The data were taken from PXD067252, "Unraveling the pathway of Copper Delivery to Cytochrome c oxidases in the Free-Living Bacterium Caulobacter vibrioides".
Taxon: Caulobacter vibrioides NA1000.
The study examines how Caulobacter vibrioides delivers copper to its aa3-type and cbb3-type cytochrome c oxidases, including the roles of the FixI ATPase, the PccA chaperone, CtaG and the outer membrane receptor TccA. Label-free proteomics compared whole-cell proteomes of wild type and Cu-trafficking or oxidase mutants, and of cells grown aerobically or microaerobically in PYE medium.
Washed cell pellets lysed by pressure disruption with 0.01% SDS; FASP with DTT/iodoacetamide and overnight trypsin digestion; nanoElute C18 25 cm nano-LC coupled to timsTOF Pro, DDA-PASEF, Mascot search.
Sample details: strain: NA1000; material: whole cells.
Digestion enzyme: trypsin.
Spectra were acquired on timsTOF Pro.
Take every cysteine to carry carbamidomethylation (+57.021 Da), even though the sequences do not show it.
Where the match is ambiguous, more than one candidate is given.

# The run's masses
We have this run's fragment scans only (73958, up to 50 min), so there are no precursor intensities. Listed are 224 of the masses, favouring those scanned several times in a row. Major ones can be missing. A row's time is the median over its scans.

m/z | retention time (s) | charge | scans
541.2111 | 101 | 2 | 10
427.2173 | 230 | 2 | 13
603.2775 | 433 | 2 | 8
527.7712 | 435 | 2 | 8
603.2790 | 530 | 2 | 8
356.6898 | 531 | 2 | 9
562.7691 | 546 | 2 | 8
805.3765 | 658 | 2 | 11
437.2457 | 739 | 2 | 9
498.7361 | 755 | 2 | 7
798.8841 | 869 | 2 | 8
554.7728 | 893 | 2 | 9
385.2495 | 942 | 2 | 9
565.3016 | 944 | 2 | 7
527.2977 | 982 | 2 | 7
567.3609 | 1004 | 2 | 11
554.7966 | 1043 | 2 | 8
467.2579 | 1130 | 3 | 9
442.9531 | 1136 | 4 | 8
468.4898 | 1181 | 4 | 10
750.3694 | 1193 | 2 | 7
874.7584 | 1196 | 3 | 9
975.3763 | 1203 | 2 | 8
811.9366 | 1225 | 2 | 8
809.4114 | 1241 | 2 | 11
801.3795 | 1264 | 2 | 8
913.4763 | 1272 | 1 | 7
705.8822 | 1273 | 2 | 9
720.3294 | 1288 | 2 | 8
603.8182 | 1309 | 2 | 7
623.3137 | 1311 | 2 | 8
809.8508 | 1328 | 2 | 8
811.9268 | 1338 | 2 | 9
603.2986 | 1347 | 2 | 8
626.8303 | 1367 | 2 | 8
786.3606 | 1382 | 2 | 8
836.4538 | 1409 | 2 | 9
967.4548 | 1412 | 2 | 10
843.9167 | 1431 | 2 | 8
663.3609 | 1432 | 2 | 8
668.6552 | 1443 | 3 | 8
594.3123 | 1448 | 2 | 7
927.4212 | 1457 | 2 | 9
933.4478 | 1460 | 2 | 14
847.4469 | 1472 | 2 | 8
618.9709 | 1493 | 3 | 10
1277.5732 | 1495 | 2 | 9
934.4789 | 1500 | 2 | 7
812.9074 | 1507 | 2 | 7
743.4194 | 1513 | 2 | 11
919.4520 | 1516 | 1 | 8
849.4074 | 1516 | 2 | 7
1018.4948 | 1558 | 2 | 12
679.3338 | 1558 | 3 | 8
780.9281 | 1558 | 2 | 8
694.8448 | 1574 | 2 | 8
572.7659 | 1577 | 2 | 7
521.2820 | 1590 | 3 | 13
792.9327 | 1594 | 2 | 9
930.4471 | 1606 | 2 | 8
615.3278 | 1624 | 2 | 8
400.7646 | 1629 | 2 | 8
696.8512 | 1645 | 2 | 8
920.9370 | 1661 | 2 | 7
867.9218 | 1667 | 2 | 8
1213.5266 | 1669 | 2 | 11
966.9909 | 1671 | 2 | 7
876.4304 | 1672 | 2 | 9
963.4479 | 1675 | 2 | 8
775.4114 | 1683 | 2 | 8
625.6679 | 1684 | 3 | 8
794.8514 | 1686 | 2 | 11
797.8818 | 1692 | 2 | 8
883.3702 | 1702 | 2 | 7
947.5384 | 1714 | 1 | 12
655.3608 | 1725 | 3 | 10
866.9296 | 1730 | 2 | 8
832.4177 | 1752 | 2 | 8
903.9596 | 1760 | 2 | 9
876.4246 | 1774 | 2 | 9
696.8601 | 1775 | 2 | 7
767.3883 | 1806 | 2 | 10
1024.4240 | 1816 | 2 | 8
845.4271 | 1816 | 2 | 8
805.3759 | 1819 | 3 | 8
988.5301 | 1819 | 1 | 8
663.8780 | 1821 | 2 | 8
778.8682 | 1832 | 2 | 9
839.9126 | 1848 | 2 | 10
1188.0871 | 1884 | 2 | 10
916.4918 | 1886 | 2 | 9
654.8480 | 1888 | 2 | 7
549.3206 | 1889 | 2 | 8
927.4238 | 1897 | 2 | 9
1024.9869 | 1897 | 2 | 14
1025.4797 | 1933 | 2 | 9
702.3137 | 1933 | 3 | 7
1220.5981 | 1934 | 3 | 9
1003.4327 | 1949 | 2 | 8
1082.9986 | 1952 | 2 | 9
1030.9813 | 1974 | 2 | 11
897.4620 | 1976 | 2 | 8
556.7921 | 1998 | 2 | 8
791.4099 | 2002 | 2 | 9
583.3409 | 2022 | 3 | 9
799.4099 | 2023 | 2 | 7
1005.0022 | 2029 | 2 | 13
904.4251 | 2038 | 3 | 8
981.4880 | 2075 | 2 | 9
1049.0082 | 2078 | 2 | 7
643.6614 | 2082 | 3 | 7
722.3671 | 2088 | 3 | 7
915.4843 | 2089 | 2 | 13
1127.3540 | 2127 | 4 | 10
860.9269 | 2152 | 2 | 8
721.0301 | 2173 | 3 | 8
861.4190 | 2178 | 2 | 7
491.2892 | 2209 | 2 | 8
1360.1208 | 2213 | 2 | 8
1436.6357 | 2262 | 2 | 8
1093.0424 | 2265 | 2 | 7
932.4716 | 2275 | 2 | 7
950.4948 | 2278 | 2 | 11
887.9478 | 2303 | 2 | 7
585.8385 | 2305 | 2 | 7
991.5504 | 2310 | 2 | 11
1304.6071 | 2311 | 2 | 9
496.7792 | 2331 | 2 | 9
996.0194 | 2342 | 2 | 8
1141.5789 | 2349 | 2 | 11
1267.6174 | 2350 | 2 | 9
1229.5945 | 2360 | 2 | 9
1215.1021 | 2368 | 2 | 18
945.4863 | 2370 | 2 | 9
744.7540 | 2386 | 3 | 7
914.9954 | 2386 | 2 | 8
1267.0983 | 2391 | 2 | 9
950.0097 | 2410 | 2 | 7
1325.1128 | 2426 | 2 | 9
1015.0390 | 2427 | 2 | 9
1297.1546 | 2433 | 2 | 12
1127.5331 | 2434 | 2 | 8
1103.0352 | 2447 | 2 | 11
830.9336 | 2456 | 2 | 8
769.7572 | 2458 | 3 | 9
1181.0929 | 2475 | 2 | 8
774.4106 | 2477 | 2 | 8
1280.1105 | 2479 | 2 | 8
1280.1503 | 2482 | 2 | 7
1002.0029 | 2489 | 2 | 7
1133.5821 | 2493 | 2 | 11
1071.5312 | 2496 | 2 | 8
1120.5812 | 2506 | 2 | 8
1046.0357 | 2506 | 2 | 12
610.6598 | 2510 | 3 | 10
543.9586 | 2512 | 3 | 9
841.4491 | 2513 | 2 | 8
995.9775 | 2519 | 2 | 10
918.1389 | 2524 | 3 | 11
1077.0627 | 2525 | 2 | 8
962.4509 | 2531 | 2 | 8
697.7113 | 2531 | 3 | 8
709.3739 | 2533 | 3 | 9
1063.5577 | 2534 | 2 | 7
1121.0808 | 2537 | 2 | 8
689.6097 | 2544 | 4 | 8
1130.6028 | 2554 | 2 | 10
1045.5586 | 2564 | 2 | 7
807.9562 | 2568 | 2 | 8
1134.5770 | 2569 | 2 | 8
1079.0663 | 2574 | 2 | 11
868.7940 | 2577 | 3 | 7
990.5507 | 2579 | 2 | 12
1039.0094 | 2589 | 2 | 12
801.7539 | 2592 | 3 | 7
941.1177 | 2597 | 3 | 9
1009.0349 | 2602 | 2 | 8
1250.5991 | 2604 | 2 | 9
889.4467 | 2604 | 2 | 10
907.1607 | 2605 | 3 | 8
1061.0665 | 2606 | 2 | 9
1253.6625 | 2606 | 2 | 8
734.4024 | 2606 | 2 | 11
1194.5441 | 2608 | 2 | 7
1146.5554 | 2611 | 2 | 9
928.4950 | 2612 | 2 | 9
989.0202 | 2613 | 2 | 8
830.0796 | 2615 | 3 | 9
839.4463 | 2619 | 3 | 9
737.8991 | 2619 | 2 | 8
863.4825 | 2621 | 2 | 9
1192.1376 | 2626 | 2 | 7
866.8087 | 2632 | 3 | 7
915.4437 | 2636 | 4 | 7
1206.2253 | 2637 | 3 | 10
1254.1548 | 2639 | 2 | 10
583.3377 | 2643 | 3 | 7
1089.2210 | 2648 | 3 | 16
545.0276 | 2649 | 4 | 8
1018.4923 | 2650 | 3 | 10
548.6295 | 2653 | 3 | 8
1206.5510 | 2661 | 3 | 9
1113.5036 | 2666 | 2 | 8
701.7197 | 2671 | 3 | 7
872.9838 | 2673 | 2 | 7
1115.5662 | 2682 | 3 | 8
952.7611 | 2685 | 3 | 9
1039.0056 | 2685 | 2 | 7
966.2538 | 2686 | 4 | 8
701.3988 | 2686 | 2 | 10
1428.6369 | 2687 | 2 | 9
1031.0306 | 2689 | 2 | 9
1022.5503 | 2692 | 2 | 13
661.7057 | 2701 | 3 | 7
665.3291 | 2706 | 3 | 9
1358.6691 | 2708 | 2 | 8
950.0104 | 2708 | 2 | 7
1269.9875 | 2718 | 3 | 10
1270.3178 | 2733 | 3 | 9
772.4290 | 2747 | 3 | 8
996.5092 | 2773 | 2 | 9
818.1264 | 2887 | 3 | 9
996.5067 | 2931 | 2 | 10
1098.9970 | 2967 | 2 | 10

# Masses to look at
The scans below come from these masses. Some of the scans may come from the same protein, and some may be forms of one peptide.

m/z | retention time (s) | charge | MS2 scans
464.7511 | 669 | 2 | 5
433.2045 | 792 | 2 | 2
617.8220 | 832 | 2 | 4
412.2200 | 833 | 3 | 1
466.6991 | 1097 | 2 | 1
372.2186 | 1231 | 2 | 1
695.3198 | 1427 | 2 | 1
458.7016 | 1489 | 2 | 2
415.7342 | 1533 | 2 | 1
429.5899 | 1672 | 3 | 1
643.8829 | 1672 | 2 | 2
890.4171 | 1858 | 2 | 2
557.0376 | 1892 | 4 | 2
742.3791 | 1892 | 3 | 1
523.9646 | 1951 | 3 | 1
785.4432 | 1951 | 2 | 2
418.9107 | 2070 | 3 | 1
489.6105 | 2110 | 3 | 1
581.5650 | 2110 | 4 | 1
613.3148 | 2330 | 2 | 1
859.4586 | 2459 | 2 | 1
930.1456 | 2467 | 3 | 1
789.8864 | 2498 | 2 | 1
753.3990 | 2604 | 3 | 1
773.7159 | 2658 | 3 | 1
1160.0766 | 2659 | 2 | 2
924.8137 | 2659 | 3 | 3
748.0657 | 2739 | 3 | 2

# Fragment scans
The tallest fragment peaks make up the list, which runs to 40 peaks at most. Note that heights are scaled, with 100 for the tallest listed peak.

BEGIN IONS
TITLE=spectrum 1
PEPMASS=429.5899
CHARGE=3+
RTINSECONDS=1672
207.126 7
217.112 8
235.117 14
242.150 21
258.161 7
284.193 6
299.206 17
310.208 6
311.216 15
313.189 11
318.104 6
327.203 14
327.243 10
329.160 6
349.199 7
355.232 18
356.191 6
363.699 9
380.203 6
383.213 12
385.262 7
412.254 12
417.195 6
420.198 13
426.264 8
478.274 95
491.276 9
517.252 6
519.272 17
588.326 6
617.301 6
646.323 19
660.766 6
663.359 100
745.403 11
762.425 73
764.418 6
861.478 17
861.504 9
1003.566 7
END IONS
Peptide matches:
1) VALAAVVGQPHPK - confident
From: 3-methylmercaptopropionyl-CoA ligase (CCNA_00970, A0A0H3C895)
Fragment annotation:
| m/z | ion |
|---|---|
| 478.274 | y4+ |
| 663.359 | y6+ |
| 762.425 | y7+ |
| 861.504 | y8+ |
| 1003.566 | y10+ |
| 284.193 | b3+ |
| 355.232 | b4+ |
| 426.264 | b5+ |
| 646.323 | y6-NH3+ |
| 745.403 | y7-NH3+ |
| 235.117 | int PH |
| 242.150 | int AAV |
| 327.203 | int ALAA |
| 420.198 | int GQPH |

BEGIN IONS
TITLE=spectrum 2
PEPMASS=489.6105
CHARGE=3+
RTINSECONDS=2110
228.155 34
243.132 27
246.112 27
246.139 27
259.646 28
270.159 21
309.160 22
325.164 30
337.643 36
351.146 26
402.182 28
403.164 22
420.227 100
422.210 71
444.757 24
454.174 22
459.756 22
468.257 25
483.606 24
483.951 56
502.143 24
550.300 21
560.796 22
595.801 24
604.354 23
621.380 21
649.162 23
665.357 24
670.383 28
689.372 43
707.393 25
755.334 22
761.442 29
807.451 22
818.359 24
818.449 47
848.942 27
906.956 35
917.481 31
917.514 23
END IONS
Peptide matches:
1) QGRPPLGVEICLK - possible
From: 3-methylmercaptopropionyl-CoA ligase (CCNA_00970, A0A0H3C895), if the peptide is right
Fragment annotation:
| m/z | ion |
|---|---|
| 420.227 | y3+ |
| 818.449 | y7+ |
| 325.164 | b3-NH3+ |
| 422.210 | b4-NH3+ |
| 259.646 | b5-H2O++ |
| 689.372 | b7-NH3+ |
| 917.481 | b9-NH3+ |
| 595.801 | b11-NH3++ |
| 483.606 | precursor-H2O+++ |
| 403.164 | int EIC |

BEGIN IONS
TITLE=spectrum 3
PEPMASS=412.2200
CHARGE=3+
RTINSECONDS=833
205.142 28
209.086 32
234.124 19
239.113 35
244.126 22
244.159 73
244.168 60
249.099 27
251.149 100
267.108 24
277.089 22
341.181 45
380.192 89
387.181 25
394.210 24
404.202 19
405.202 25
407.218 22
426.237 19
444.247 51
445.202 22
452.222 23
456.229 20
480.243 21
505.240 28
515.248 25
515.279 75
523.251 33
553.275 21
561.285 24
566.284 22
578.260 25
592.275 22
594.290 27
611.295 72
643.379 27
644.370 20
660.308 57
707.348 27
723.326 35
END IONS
Peptide matches:
1) LHEPDKAEAPK - confident
From: 3-methylmercaptopropionyl-CoA ligase (CCNA_00970, A0A0H3C895)
Fragment annotation:
| m/z | ion |
|---|---|
| 244.168 | y2+ |
| 444.247 | y4+ |
| 515.279 | y5+ |
| 643.379 | y6+ |
| 561.285 | y10++ |
| 251.149 | b2+ |
| 380.192 | b3+ |
| 592.275 | b5+ |
| 426.237 | y4-H2O+ |
| 452.222 | b8-NH3++ |
| 341.181 | int PDK |

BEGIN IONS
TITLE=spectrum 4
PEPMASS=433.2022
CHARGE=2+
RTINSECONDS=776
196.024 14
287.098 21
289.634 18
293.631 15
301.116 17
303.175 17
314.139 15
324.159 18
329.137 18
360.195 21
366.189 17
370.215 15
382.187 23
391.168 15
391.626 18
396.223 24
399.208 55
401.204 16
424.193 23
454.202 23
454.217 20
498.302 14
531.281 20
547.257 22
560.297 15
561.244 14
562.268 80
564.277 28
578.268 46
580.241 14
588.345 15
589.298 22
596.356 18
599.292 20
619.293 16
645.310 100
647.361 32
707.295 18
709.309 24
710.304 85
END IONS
Peptide matches:
1) GVM[Oxidation]YSHR - probable
From: 3-methylmercaptopropionyl-CoA ligase (CCNA_00970, A0A0H3C895)
Fragment annotation:
| m/z | ion |
|---|---|
| 399.208 | y3+ |
| 562.268 | y4+ |
| 709.309 | y5+ |
| 382.187 | y3-NH3+ |
| 645.310 | y5-CH4SO+ |
| 401.204 | precursor-CH4SO++ |
| 424.193 | precursor-H2O++ |

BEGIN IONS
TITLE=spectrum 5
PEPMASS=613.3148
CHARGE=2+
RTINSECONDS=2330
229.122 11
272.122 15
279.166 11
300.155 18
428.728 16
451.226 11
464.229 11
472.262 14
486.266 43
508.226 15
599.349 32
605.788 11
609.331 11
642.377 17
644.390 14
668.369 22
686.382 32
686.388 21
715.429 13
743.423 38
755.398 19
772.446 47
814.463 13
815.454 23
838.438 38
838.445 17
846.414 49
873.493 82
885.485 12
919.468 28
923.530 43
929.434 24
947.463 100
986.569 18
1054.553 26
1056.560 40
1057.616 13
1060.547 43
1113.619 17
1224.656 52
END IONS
Peptide matches:
1) LRTDLSCTLF - confident
From: PKHD-type hydroxylase CC_0027 (CC_0027, Q9AC39)
Fragment annotation:
| m/z | ion |
|---|---|
| 279.166 | y2+ |
| 486.266 | b4+ |
| 599.349 | b5+ |
| 686.382 | b6+ |
| 846.414 | b7+ |
| 947.463 | b8+ |
| 1060.547 | b9+ |
| 668.369 | b6-H2O+ |
| 919.468 | a8+ |

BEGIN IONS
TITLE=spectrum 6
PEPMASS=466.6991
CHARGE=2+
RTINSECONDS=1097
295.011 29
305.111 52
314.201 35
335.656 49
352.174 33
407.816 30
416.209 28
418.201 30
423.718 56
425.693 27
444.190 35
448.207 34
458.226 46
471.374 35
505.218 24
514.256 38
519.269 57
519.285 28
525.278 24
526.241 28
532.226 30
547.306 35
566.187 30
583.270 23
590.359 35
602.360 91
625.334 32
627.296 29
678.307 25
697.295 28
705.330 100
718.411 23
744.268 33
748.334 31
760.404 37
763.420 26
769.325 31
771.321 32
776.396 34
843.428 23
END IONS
Peptide matches:
1) YGEGM[Oxidation]GFR - probable
From: PKHD-type hydroxylase CC_0027 (CC_0027, Q9AC39)
Fragment annotation:
| m/z | ion |
|---|---|
| 526.241 | y4+ |
| 583.270 | y5+ |
| 769.325 | y7+ |
| 519.269 | y5-CH4SO+ |
| 705.330 | y7-CH4SO+ |

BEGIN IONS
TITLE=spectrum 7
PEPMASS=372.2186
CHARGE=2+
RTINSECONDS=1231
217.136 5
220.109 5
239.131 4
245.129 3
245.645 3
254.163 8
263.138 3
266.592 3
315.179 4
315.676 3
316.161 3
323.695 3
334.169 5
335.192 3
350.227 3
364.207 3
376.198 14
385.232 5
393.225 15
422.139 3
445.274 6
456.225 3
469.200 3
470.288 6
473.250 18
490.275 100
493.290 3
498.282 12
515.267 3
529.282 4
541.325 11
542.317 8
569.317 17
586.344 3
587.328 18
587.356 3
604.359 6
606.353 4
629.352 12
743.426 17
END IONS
Peptide matches: unknown

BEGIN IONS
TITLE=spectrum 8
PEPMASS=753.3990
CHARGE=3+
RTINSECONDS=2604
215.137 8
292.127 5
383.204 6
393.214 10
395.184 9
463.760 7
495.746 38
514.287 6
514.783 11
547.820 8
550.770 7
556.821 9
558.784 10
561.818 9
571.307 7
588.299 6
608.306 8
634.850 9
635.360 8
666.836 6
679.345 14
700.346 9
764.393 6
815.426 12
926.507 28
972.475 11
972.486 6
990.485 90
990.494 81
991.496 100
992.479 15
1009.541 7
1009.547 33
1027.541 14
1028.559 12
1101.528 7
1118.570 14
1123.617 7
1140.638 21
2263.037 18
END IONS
Peptide matches:
1) SNFLHTLITLQPDVM[Oxidation]GLSQK - probable
From: 3-methylmercaptopropionyl-CoA ligase (CCNA_00970, A0A0H3C895)
Fragment annotation:
| m/z | ion |
|---|---|
| 679.345 | y6+ |
| 990.494 | y9+ |
| 495.746 | y9++ |
| 1118.570 | y10+ |
| 666.836 | y12++ |
| 700.346 | b6+ |
| 926.507 | b8+ |
| 463.760 | b8++ |
| 1027.541 | b9+ |
| 514.287 | b9++ |
| 1140.638 | b10+ |
| 634.850 | b11++ |
| 972.486 | y9-H2O+ |
| 1101.528 | y10-NH3+ |
| 550.770 | y10-H2O++ |
| 1009.547 | b9-H2O+ |
| 1123.617 | b10-NH3+ |
| 561.818 | b10-H2O++ |
| 215.137 | int TL |
| 991.496 | y9+ isotope |

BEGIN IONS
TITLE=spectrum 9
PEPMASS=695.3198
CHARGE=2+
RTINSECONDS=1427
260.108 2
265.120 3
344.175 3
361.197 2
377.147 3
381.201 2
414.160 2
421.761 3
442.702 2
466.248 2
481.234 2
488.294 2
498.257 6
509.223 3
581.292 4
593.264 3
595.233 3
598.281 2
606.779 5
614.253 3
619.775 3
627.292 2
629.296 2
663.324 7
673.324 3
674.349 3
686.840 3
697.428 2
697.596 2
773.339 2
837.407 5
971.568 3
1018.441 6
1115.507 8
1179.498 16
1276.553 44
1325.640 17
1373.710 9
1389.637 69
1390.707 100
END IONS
Peptide matches:
1) LPYDQQM[Oxidation]HWR - confident
From: 3-methylmercaptopropionyl-CoA ligase (CCNA_00970, A0A0H3C895)
Fragment annotation:
| m/z | ion |
|---|---|
| 361.197 | y2+ |
| 498.257 | y3+ |
| 1179.498 | y8+ |
| 1276.553 | y9+ |
| 344.175 | y2-NH3+ |
| 481.234 | y3-NH3+ |
| 581.292 | y4-CH4SO+ |
| 837.407 | y6-CH4SO+ |
| 1115.507 | y8-CH4SO+ |
| 663.324 | precursor-CH4SO++ |
| 1389.637 | precursor+ |

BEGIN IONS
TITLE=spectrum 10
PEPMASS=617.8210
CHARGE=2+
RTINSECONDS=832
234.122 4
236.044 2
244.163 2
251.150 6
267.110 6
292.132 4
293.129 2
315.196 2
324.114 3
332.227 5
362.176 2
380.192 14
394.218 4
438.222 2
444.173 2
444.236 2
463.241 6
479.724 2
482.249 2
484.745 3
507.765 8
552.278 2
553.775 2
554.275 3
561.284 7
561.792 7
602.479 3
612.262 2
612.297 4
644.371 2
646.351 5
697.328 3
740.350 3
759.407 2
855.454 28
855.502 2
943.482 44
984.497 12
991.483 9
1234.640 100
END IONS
Same neutral mass as scan 3, at another charge and at about the same time. The peaks in common include that scan's b2+, b3+, y2+ and y10++.
Peptide matches:
1) LHEPDKAEAPK - probable
From: 3-methylmercaptopropionyl-CoA ligase (CCNA_00970, A0A0H3C895)
Fragment annotation:
| m/z | ion |
|---|---|
| 244.163 | y2+ |
| 855.454 | y8+ |
| 984.497 | y9+ |
| 561.284 | y10++ |
| 251.150 | b2+ |
| 380.192 | b3+ |
| 991.483 | b9+ |
| 552.278 | y10-H2O++ |
| 1234.640 | precursor+ |
| 612.297 | int PDKAEA |

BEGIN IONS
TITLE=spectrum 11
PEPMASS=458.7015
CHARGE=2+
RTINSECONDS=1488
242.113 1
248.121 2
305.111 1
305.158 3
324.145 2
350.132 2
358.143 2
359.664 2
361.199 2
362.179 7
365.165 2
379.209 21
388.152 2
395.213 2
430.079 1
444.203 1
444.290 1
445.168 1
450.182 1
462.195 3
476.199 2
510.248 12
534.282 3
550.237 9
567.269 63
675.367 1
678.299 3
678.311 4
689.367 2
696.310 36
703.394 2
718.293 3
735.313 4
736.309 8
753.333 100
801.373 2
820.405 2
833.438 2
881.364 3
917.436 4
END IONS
Compared with scan 6, the neutral mass is about 16.00 Da lighter. Moved by the same mass: that scan's y4+ to 510.248, y5+ to 567.269, y7+ to 753.333.
Peptide matches:
1) YGEGMGFR - confident
From: PKHD-type hydroxylase CC_0027 (CC_0027, Q9AC39)
Fragment annotation:
| m/z | ion |
|---|---|
| 379.209 | y3+ |
| 510.248 | y4+ |
| 567.269 | y5+ |
| 696.310 | y6+ |
| 753.333 | y7+ |
| 350.132 | b3+ |
| 305.158 | y2-NH3+ |
| 361.199 | y3-H2O+ |
| 362.179 | y3-NH3+ |
| 550.237 | y5-NH3+ |
| 678.299 | y6-H2O+ |
| 736.309 | y7-NH3+ |

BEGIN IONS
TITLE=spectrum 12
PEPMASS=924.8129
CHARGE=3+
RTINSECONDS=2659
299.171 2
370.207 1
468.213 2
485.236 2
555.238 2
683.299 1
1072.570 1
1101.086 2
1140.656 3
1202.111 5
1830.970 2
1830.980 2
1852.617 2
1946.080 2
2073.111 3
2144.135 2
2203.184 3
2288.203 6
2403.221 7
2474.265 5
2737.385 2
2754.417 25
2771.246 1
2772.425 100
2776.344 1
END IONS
Peptide matches:
1) QGLADSGAELCGLTMKPVGQIVEASLK - probable
From: Uncharacterized protein (CCNA_01093, A0A0H3C754)
Fragment annotation:
| m/z | ion |
|---|---|
| 1140.656 | y11+ |
| 1830.980 | y17+ |
| 2073.111 | y19+ |
| 2144.135 | y20+ |
| 1072.570 | y20++ |
| 1101.086 | y21++ |
| 2288.203 | y22+ |
| 2403.221 | y23+ |
| 1202.111 | y23++ |
| 2474.265 | y24+ |
| 299.171 | b3+ |
| 370.207 | b4+ |
| 485.236 | b5+ |
| 468.213 | b5-NH3+ |
| 555.238 | b6-NH3+ |
| 683.299 | b8-NH3+ |
| 2772.425 | precursor+ |

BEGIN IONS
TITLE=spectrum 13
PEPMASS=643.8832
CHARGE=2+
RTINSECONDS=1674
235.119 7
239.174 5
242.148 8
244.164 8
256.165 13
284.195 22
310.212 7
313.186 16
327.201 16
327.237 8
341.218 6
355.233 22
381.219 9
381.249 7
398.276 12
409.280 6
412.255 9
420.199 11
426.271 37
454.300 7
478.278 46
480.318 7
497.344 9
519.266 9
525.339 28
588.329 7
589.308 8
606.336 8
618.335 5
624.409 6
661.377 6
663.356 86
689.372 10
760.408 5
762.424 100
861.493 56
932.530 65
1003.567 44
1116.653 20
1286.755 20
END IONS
The same neutral mass as scan 1, at another charge and at about the same time. The peaks in common include scan 1's b3+, b4+, b5+, y4+, y6+, y7+, y8+ and y10+.
Peptide matches:
1) VALAAVVGQPHPK - confident
From: 3-methylmercaptopropionyl-CoA ligase (CCNA_00970, A0A0H3C895)
Fragment annotation:
| m/z | ion |
|---|---|
| 244.164 | y2+ |
| 381.219 | y3+ |
| 478.278 | y4+ |
| 606.336 | y5+ |
| 663.356 | y6+ |
| 762.424 | y7+ |
| 861.493 | y8+ |
| 932.530 | y9+ |
| 1003.567 | y10+ |
| 1116.653 | y11+ |
| 284.195 | b3+ |
| 355.233 | b4+ |
| 426.271 | b5+ |
| 525.339 | b6+ |
| 624.409 | b7+ |
| 589.308 | y5-NH3+ |
| 327.237 | a4+ |
| 398.276 | a5+ |
| 497.344 | a6+ |
| 1286.755 | precursor+ |
| 235.119 | int PH |
| 242.148 | int AAV |
| 256.165 | int ALA |
| 327.201 | int ALAA |
| 341.218 | int AAVV |
| 420.199 | int GQPH |

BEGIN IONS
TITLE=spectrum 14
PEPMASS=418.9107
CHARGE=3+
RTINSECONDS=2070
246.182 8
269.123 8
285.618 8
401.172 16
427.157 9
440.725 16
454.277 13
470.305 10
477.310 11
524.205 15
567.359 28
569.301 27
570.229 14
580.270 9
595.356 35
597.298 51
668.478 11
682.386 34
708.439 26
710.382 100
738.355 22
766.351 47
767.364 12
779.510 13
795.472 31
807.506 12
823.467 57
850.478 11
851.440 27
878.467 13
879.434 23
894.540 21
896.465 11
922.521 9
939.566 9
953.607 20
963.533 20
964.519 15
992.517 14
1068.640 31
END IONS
Peptide matches:
1) WDERPVLLVK - confident
From: 3-methylmercaptopropionyl-CoA ligase (CCNA_00970, A0A0H3C895)
Fragment annotation:
| m/z | ion |
|---|---|
| 246.182 | y2+ |
| 668.478 | y6+ |
| 953.607 | y8+ |
| 477.310 | y8++ |
| 1068.640 | y9+ |
| 896.465 | b7+ |
| 570.229 | b4-NH3+ |
| 285.618 | b4-NH3++ |
| 766.351 | b6-NH3+ |
| 879.434 | b7-NH3+ |
| 992.517 | b8-NH3+ |

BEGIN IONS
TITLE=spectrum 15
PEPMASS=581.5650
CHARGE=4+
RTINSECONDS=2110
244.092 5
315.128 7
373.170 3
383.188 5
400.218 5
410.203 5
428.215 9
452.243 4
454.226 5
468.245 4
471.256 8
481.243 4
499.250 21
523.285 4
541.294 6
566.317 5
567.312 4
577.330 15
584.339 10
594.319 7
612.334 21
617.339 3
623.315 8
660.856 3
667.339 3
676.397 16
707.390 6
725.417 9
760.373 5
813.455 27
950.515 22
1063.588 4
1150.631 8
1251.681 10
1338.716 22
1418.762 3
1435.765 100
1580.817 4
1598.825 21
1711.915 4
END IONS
Peptide matches:
1) LAAGDAILYPSTSLHHVTTVTR - confident
From: PKHD-type hydroxylase CC_0027 (CC_0027, Q9AC39)
Fragment annotation:
| m/z | ion |
|---|---|
| 577.330 | y5+ |
| 676.397 | y6+ |
| 813.455 | y7+ |
| 950.515 | y8+ |
| 1150.631 | y10+ |
| 1251.681 | y11+ |
| 1338.716 | y12+ |
| 1435.765 | y13+ |
| 1598.825 | y14+ |
| 1711.915 | y15+ |
| 428.215 | b5+ |
| 499.250 | b6+ |
| 612.334 | b7+ |
| 725.417 | b8+ |
| 567.312 | y10-NH3++ |
| 617.339 | y11-H2O++ |
| 660.856 | y12-H2O++ |
| 1580.817 | y14-H2O+ |
| 410.203 | b5-H2O+ |
| 481.243 | b6-H2O+ |
| 594.319 | b7-H2O+ |
| 400.218 | a5+ |
| 471.256 | a6+ |
| 584.339 | a7+ |
| 244.092 | int AGD |
| 315.128 | int AAGD |
| 373.170 | int PSTS |
| 623.315 | int PSTSLH |

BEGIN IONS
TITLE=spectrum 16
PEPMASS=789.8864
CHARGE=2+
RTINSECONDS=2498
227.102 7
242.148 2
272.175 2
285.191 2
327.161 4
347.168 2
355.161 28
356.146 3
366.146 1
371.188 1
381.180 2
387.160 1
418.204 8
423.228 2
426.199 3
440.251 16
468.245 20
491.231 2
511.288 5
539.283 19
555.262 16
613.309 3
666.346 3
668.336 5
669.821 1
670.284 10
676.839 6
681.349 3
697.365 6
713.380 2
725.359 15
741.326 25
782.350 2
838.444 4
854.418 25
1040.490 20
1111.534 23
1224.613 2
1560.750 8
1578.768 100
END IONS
Peptide matches:
1) PEQIAWIADHAGDR - confident
From: 3-methylmercaptopropionyl-CoA ligase (CCNA_00970, A0A0H3C895)
Fragment annotation:
| m/z | ion |
|---|---|
| 347.168 | y3+ |
| 418.204 | y4+ |
| 555.262 | y5+ |
| 670.284 | y6+ |
| 741.326 | y7+ |
| 854.418 | y8+ |
| 1040.490 | y9+ |
| 1111.534 | y10+ |
| 1224.613 | y11+ |
| 676.839 | y12++ |
| 227.102 | b2+ |
| 355.161 | b3+ |
| 468.245 | b4+ |
| 539.283 | b5+ |
| 725.359 | b6+ |
| 838.444 | b7+ |
| 327.161 | a3+ |
| 440.251 | a4+ |
| 511.288 | a5+ |
| 697.365 | a6+ |
| 1578.768 | precursor+ |
| 242.148 | int QI |

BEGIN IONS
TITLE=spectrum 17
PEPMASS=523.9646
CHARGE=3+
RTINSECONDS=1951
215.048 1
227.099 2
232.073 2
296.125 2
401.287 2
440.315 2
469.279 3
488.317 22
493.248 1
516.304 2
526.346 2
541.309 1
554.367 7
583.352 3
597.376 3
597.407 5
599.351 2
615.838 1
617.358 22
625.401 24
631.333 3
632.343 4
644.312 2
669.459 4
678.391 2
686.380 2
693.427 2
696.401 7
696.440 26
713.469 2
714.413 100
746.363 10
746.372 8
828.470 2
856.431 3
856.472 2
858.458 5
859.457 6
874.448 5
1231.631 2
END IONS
Peptide matches:
1) KVVIGGAACPESIIR - confident
From: 3-methylmercaptopropionyl-CoA ligase (CCNA_00970, A0A0H3C895)
Fragment annotation:
| m/z | ion |
|---|---|
| 401.287 | y3+ |
| 488.317 | y4+ |
| 617.358 | y5+ |
| 714.413 | y6+ |
| 874.448 | y7+ |
| 440.315 | b4+ |
| 554.367 | b6+ |
| 625.401 | b7+ |
| 696.440 | b8+ |
| 856.472 | b9+ |
| 599.351 | y5-H2O+ |
| 696.401 | y6-H2O+ |
| 856.431 | y7-H2O+ |
| 597.407 | a7+ |
| 828.470 | a9+ |
| 232.073 | int AC |

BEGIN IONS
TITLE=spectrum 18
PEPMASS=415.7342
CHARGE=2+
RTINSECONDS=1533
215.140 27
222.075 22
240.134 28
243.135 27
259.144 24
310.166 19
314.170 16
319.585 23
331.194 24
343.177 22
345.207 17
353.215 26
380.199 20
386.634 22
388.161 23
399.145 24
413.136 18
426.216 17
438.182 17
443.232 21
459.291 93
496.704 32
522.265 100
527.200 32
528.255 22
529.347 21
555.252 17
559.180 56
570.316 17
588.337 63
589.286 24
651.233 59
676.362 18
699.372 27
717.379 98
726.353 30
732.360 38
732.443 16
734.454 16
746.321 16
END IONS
Peptide matches:
1) LEEALQK - probable
Fragment annotation:
| m/z | ion |
|---|---|
| 459.291 | y4+ |
| 588.337 | y5+ |
| 717.379 | y6+ |
| 243.135 | b2+ |
| 570.316 | y5-H2O+ |
| 699.372 | y6-H2O+ |
| 215.140 | a2+ |
| 314.170 | int EAL |

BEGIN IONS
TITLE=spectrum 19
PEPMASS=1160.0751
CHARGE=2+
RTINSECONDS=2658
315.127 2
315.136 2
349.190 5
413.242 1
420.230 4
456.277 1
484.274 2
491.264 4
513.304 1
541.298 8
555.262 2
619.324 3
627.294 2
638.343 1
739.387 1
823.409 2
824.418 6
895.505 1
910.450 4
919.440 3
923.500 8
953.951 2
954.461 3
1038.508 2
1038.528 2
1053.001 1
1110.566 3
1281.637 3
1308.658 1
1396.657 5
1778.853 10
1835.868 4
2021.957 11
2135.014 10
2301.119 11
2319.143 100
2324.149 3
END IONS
Peptide matches:
1) AILDAGPWVDGNVTSGFQAAMAK - confident
From: PKHD-type hydroxylase CC_0027 (CC_0027, Q9AC39)
Fragment annotation:
| m/z | ion |
|---|---|
| 349.190 | y3+ |
| 420.230 | y4+ |
| 491.264 | y5+ |
| 619.324 | y6+ |
| 823.409 | y8+ |
| 910.450 | y9+ |
| 1110.566 | y11+ |
| 1281.637 | y13+ |
| 1396.657 | y14+ |
| 1778.853 | y17+ |
| 1835.868 | y18+ |
| 953.951 | y19++ |
| 2021.957 | y20+ |
| 2135.014 | y21+ |
| 413.242 | b4+ |
| 484.274 | b5+ |
| 541.298 | b6+ |
| 638.343 | b7+ |
| 824.418 | b8+ |
| 923.500 | b9+ |
| 1038.528 | b10+ |
| 1308.658 | b13+ |
| 513.304 | a6+ |
| 895.505 | a9+ |
| 2319.143 | precursor+ |
| 954.461 | y19++ isotope |

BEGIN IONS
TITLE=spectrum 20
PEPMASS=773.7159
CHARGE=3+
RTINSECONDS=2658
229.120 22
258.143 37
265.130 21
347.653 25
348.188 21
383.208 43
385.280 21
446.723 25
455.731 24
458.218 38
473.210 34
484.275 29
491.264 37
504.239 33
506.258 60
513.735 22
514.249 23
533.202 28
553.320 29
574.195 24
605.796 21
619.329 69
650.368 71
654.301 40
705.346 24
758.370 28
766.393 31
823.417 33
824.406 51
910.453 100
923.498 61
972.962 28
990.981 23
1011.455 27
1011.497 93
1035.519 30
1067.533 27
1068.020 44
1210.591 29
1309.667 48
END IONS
Same neutral mass as scan 19, at another charge and at about the same time. The peaks in common include that scan's b5+, b9+, y5+, y6+, y8+ and y9+.
Peptide matches:
1) AILDAGPWVDGNVTSGFQAAMAK - probable
From: PKHD-type hydroxylase CC_0027 (CC_0027, Q9AC39)
Fragment annotation:
| m/z | ion |
|---|---|
| 491.264 | y5+ |
| 619.329 | y6+ |
| 766.393 | y7+ |
| 823.417 | y8+ |
| 910.453 | y9+ |
| 455.731 | y9++ |
| 1011.497 | y10+ |
| 506.258 | y10++ |
| 1011.455 | y20++ |
| 1068.020 | y21++ |
| 484.275 | b5+ |
| 923.498 | b9+ |
| 446.723 | y9-H2O++ |
| 229.120 | int LD |
| 383.208 | int PWV |

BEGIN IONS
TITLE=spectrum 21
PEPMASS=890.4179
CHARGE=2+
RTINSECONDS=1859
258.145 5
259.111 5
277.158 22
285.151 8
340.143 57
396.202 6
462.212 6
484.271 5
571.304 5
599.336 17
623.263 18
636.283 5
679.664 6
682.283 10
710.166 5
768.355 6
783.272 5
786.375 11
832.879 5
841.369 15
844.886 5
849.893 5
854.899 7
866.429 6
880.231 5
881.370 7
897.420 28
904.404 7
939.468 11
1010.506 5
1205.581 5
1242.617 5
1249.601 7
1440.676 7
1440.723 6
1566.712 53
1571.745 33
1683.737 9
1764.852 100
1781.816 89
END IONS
Peptide matches:
1) AHMPADFAPAGDAPHFK - probable
From: 3-methylmercaptopropionyl-CoA ligase (CCNA_00970, A0A0H3C895)
Fragment annotation:
| m/z | ion |
|---|---|
| 599.336 | y5+ |
| 939.468 | y9+ |
| 1010.506 | y10+ |
| 1440.676 | y14+ |
| 1571.745 | y15+ |
| 786.375 | y15++ |
| 854.899 | y16++ |
| 340.143 | b3+ |
| 623.263 | b6+ |
| 841.369 | b8+ |
| 277.158 | y2-NH3+ |

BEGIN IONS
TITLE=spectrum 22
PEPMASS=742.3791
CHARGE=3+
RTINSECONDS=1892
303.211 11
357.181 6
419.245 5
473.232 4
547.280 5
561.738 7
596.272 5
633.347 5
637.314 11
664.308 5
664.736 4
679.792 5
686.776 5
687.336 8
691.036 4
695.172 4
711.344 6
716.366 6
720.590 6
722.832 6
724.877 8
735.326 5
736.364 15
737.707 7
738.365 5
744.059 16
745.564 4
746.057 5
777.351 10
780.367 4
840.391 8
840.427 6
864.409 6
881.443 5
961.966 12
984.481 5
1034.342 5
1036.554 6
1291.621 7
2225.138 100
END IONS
Peptide matches:
1) QGRPPLGVEICLKDDEDKR - possible
From: 3-methylmercaptopropionyl-CoA ligase (CCNA_00970, A0A0H3C895), if the peptide is right
Fragment annotation:
| m/z | ion |
|---|---|
| 303.211 | y2+ |
| 547.280 | y4+ |
| 777.351 | y6+ |
| 1291.621 | y10+ |
| 961.966 | b17++ |
| 637.314 | y10-H2O++ |
| 780.367 | y13-NH3++ |
| 736.364 | precursor-H2O+++ |

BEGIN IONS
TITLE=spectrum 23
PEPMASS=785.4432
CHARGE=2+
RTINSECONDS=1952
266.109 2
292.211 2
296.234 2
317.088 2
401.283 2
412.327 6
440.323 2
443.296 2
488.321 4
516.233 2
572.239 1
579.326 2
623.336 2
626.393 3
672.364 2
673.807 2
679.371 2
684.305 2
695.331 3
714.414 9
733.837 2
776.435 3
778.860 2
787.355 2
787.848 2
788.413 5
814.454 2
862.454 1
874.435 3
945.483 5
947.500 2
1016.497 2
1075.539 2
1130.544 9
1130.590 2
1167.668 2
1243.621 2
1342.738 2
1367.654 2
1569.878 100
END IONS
The same neutral mass as scan 17, at another charge and at about the same time. Recurring here: that scan's b4+, y3+, y4+, y6+ and y7+.
Peptide matches:
1) KVVIGGAACPESIIR - confident
From: 3-methylmercaptopropionyl-CoA ligase (CCNA_00970, A0A0H3C895)
Fragment annotation:
| m/z | ion |
|---|---|
| 401.283 | y3+ |
| 488.321 | y4+ |
| 714.414 | y6+ |
| 874.435 | y7+ |
| 945.483 | y8+ |
| 1130.544 | y11+ |
| 1342.738 | y13+ |
| 440.323 | b4+ |
| 412.327 | a4+ |
| 776.435 | precursor-H2O++ |
| 1569.878 | precursor+ |

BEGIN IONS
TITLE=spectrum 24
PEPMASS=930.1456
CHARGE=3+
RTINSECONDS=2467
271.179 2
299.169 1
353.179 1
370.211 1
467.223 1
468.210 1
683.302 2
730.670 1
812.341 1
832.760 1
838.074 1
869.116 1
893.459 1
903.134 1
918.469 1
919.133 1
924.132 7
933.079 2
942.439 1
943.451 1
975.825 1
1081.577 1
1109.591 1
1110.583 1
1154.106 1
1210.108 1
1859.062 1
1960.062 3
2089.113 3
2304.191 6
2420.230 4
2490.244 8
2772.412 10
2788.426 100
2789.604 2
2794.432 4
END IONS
Relative to scan 12, the neutral mass is about 16.00 Da heavier. Recurring here: scan 12's b3+ and b4+. Shifted by that mass, divided by the ion's charge: scan 12's y19+ to 2089.113, y22+ to 2304.191, y23++ to 1210.108, y24+ to 2490.244.
Peptide matches:
1) QGLADSGAELCGLTM[Oxidation]KPVGQIVEASLK - possible
From: Uncharacterized protein (CCNA_01093, A0A0H3C754), if the peptide is right
Fragment annotation:
| m/z | ion |
|---|---|
| 1960.062 | y18+ |
| 2089.113 | y19+ |
| 2304.191 | y22+ |
| 1210.108 | y23++ |
| 2490.244 | y24+ |
| 299.169 | b3+ |
| 370.211 | b4+ |
| 942.439 | b10+ |
| 353.179 | b4-NH3+ |
| 467.223 | b5-H2O+ |
| 468.210 | b5-NH3+ |
| 683.302 | b8-NH3+ |
| 812.341 | b9-NH3+ |
| 271.179 | a3+ |
| 924.132 | precursor-H2O+++ |
| 2788.426 | precursor+ |

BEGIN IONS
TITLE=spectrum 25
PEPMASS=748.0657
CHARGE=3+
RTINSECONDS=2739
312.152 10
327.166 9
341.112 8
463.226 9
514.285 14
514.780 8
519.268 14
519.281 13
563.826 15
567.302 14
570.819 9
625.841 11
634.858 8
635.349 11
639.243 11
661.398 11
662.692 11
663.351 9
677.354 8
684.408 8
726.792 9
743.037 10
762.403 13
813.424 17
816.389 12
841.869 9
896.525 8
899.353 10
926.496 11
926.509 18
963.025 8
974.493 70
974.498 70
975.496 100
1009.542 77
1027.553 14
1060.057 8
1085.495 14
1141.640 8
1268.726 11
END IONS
Compared with scan 8, the neutral mass is about 16.00 Da lighter. The peaks in common include that scan's b8+, b9+, b9++ and b11++. Moved by the same mass: scan 8's y6+ to 663.351, y9+ to 974.498.
Peptide matches:
1) SNFLHTLITLQPDVMGLSQK - probable
From: 3-methylmercaptopropionyl-CoA ligase (CCNA_00970, A0A0H3C895)
Fragment annotation:
| m/z | ion |
|---|---|
| 663.351 | y6+ |
| 762.403 | y7+ |
| 974.498 | y9+ |
| 813.424 | b7+ |
| 926.509 | b8+ |
| 1027.553 | b9+ |
| 514.285 | b9++ |
| 570.819 | b10++ |
| 634.858 | b11++ |
| 1009.542 | b9-H2O+ |
| 625.841 | b11-H2O++ |
| 975.496 | b18-H2O++ |

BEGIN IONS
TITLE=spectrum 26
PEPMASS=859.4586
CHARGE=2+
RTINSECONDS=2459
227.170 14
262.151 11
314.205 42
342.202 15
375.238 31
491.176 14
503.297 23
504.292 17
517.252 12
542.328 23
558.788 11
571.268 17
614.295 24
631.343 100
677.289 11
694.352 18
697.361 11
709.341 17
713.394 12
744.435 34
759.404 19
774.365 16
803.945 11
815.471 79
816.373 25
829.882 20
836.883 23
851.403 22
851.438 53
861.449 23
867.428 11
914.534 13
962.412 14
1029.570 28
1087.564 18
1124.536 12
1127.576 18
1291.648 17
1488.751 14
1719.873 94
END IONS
Peptide matches:
1) SLLLDM[Oxidation]DVAIQQLSR - confident
From: PKHD-type hydroxylase CC_0027 (CC_0027, Q9AC39)
Fragment annotation:
| m/z | ion |
|---|---|
| 262.151 | y2+ |
| 375.238 | y3+ |
| 503.297 | y4+ |
| 631.343 | y5+ |
| 744.435 | y6+ |
| 815.471 | y7+ |
| 914.534 | y8+ |
| 1029.570 | y9+ |
| 1291.648 | y11+ |
| 759.404 | y13++ |
| 314.205 | b3+ |
| 542.328 | b5+ |
| 1087.564 | b10+ |
| 694.352 | y12-NH3++ |
| 342.202 | int LLD |

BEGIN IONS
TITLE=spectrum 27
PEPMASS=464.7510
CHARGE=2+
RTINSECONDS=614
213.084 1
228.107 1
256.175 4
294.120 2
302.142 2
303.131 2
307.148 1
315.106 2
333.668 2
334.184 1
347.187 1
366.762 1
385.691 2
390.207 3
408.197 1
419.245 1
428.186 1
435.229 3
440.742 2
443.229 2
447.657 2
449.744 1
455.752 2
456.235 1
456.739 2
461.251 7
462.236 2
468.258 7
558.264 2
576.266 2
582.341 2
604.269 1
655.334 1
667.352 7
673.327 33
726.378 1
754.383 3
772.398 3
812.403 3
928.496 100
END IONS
Peptide matches:
1) VRPDAAGSR - confident
From: 3-methylmercaptopropionyl-CoA ligase (CCNA_00970, A0A0H3C895)
Fragment annotation:
| m/z | ion |
|---|---|
| 390.207 | y4+ |
| 461.251 | y5+ |
| 576.266 | y6+ |
| 673.327 | y7+ |
| 256.175 | b2+ |
| 468.258 | b4+ |
| 667.352 | b7+ |
| 334.184 | b7++ |
| 754.383 | b8+ |
| 302.142 | y3-NH3+ |
| 443.229 | y5-H2O+ |
| 558.264 | y6-H2O+ |
| 812.403 | y8-NH3+ |
| 455.752 | precursor-H2O++ |
| 456.235 | precursor-NH3++ |
| 928.496 | precursor+ |

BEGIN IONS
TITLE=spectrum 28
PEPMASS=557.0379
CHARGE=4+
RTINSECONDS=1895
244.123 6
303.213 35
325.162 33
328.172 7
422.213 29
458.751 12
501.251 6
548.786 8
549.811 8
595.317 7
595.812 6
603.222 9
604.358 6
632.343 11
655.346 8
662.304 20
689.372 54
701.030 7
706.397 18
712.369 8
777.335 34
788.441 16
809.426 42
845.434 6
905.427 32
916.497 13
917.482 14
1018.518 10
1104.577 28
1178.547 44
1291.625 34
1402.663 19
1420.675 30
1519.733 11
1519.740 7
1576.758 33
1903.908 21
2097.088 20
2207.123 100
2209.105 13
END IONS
Peptide matches:
1) QGRPPLGVEICLKDDEDKR - confident
From: 3-methylmercaptopropionyl-CoA ligase (CCNA_00970, A0A0H3C895)
Fragment annotation:
| m/z | ion |
|---|---|
| 303.213 | y2+ |
| 662.304 | y5+ |
| 777.335 | y6+ |
| 905.427 | y7+ |
| 1018.518 | y8+ |
| 1178.547 | y9+ |
| 1291.625 | y10+ |
| 1420.675 | y11+ |
| 1519.740 | y12+ |
| 1576.758 | y13+ |
| 845.434 | y14++ |
| 2097.088 | y18+ |
| 706.397 | b7+ |
| 501.251 | y8-NH3++ |
| 1402.663 | y11-H2O+ |
| 325.162 | b3-NH3+ |
| 422.213 | b4-NH3+ |
| 632.343 | b6-NH3+ |
| 689.372 | b7-NH3+ |
| 788.441 | b8-NH3+ |
| 916.497 | b9-H2O+ |
| 917.482 | b9-NH3+ |
| 458.751 | b9-H2O++ |
| 595.317 | b11-H2O++ |

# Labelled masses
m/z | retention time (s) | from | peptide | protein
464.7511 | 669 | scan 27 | VRPDAAGSR | 3-methylmercaptopropionyl-CoA ligase (A0A0H3C895)
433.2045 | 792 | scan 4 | GVM[Oxidation]YSHR | 3-methylmercaptopropionyl-CoA ligase (A0A0H3C895)
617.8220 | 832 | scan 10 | LHEPDKAEAPK | 3-methylmercaptopropionyl-CoA ligase (A0A0H3C895)
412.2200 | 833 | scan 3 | LHEPDKAEAPK | 3-methylmercaptopropionyl-CoA ligase (A0A0H3C895)
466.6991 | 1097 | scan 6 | YGEGM[Oxidation]GFR | CC_0027
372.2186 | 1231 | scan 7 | unlabelled | -
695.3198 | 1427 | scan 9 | LPYDQQM[Oxidation]HWR | 3-methylmercaptopropionyl-CoA ligase (A0A0H3C895)
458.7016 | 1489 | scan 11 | YGEGMGFR | CC_0027
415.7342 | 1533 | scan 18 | LEEALQK | -
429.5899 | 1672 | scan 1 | VALAAVVGQPHPK | 3-methylmercaptopropionyl-CoA ligase (A0A0H3C895)
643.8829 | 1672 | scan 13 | VALAAVVGQPHPK | 3-methylmercaptopropionyl-CoA ligase (A0A0H3C895)
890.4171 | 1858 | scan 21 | AHMPADFAPAGDAPHFK | 3-methylmercaptopropionyl-CoA ligase (A0A0H3C895)
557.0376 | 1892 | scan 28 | QGRPPLGVEICLKDDEDKR | 3-methylmercaptopropionyl-CoA ligase (A0A0H3C895)
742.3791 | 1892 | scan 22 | QGRPPLGVEICLKDDEDKR (uncertain) | 3-methylmercaptopropionyl-CoA ligase (A0A0H3C895), if the peptide is right
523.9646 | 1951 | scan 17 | KVVIGGAACPESIIR | 3-methylmercaptopropionyl-CoA ligase (A0A0H3C895)
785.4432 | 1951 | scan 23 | KVVIGGAACPESIIR | 3-methylmercaptopropionyl-CoA ligase (A0A0H3C895)
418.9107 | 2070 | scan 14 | WDERPVLLVK | 3-methylmercaptopropionyl-CoA ligase (A0A0H3C895)
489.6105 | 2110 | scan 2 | QGRPPLGVEICLK (uncertain) | 3-methylmercaptopropionyl-CoA ligase (A0A0H3C895), if the peptide is right
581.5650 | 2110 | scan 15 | LAAGDAILYPSTSLHHVTTVTR | CC_0027
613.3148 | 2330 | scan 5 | LRTDLSCTLF | CC_0027
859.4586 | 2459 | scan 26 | SLLLDM[Oxidation]DVAIQQLSR | CC_0027
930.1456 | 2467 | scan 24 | QGLADSGAELCGLTM[Oxidation]KPVGQIVEASLK (uncertain) | Uncharacterized protein (A0A0H3C754), if the peptide is right
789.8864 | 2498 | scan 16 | PEQIAWIADHAGDR | 3-methylmercaptopropionyl-CoA ligase (A0A0H3C895)
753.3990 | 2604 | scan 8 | SNFLHTLITLQPDVM[Oxidation]GLSQK | 3-methylmercaptopropionyl-CoA ligase (A0A0H3C895)
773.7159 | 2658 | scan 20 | AILDAGPWVDGNVTSGFQAAMAK | CC_0027
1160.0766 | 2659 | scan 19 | AILDAGPWVDGNVTSGFQAAMAK | CC_0027
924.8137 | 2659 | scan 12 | QGLADSGAELCGLTMKPVGQIVEASLK | Uncharacterized protein (A0A0H3C754)
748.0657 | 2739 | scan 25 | SNFLHTLITLQPDVMGLSQK | 3-methylmercaptopropionyl-CoA ligase (A0A0H3C895)

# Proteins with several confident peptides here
- Scans 1, 3, 4, 8, 9, 10, 13, 14, 16, 17, 21, 23, 25, 27 and 28: 11 peptides of 3-methylmercaptopropionyl-CoA ligase (CCNA_00970, A0A0H3C895). These scans cover residues 100-113, 145-161, 202-228, 306-320, 355-364, 367-385, 468-490, 706-716 and 967-975 of its 1006 residues. Scans 2 and 22 may belong here too.
- Scans 5, 6, 11, 15, 19, 20 and 26: 5 peptides of PKHD-type hydroxylase CC_0027 (CC_0027, Q9AC39). These scans cover residues 19-41, 87-94, 111-120, 145-166 and 187-201 of its 227 residues.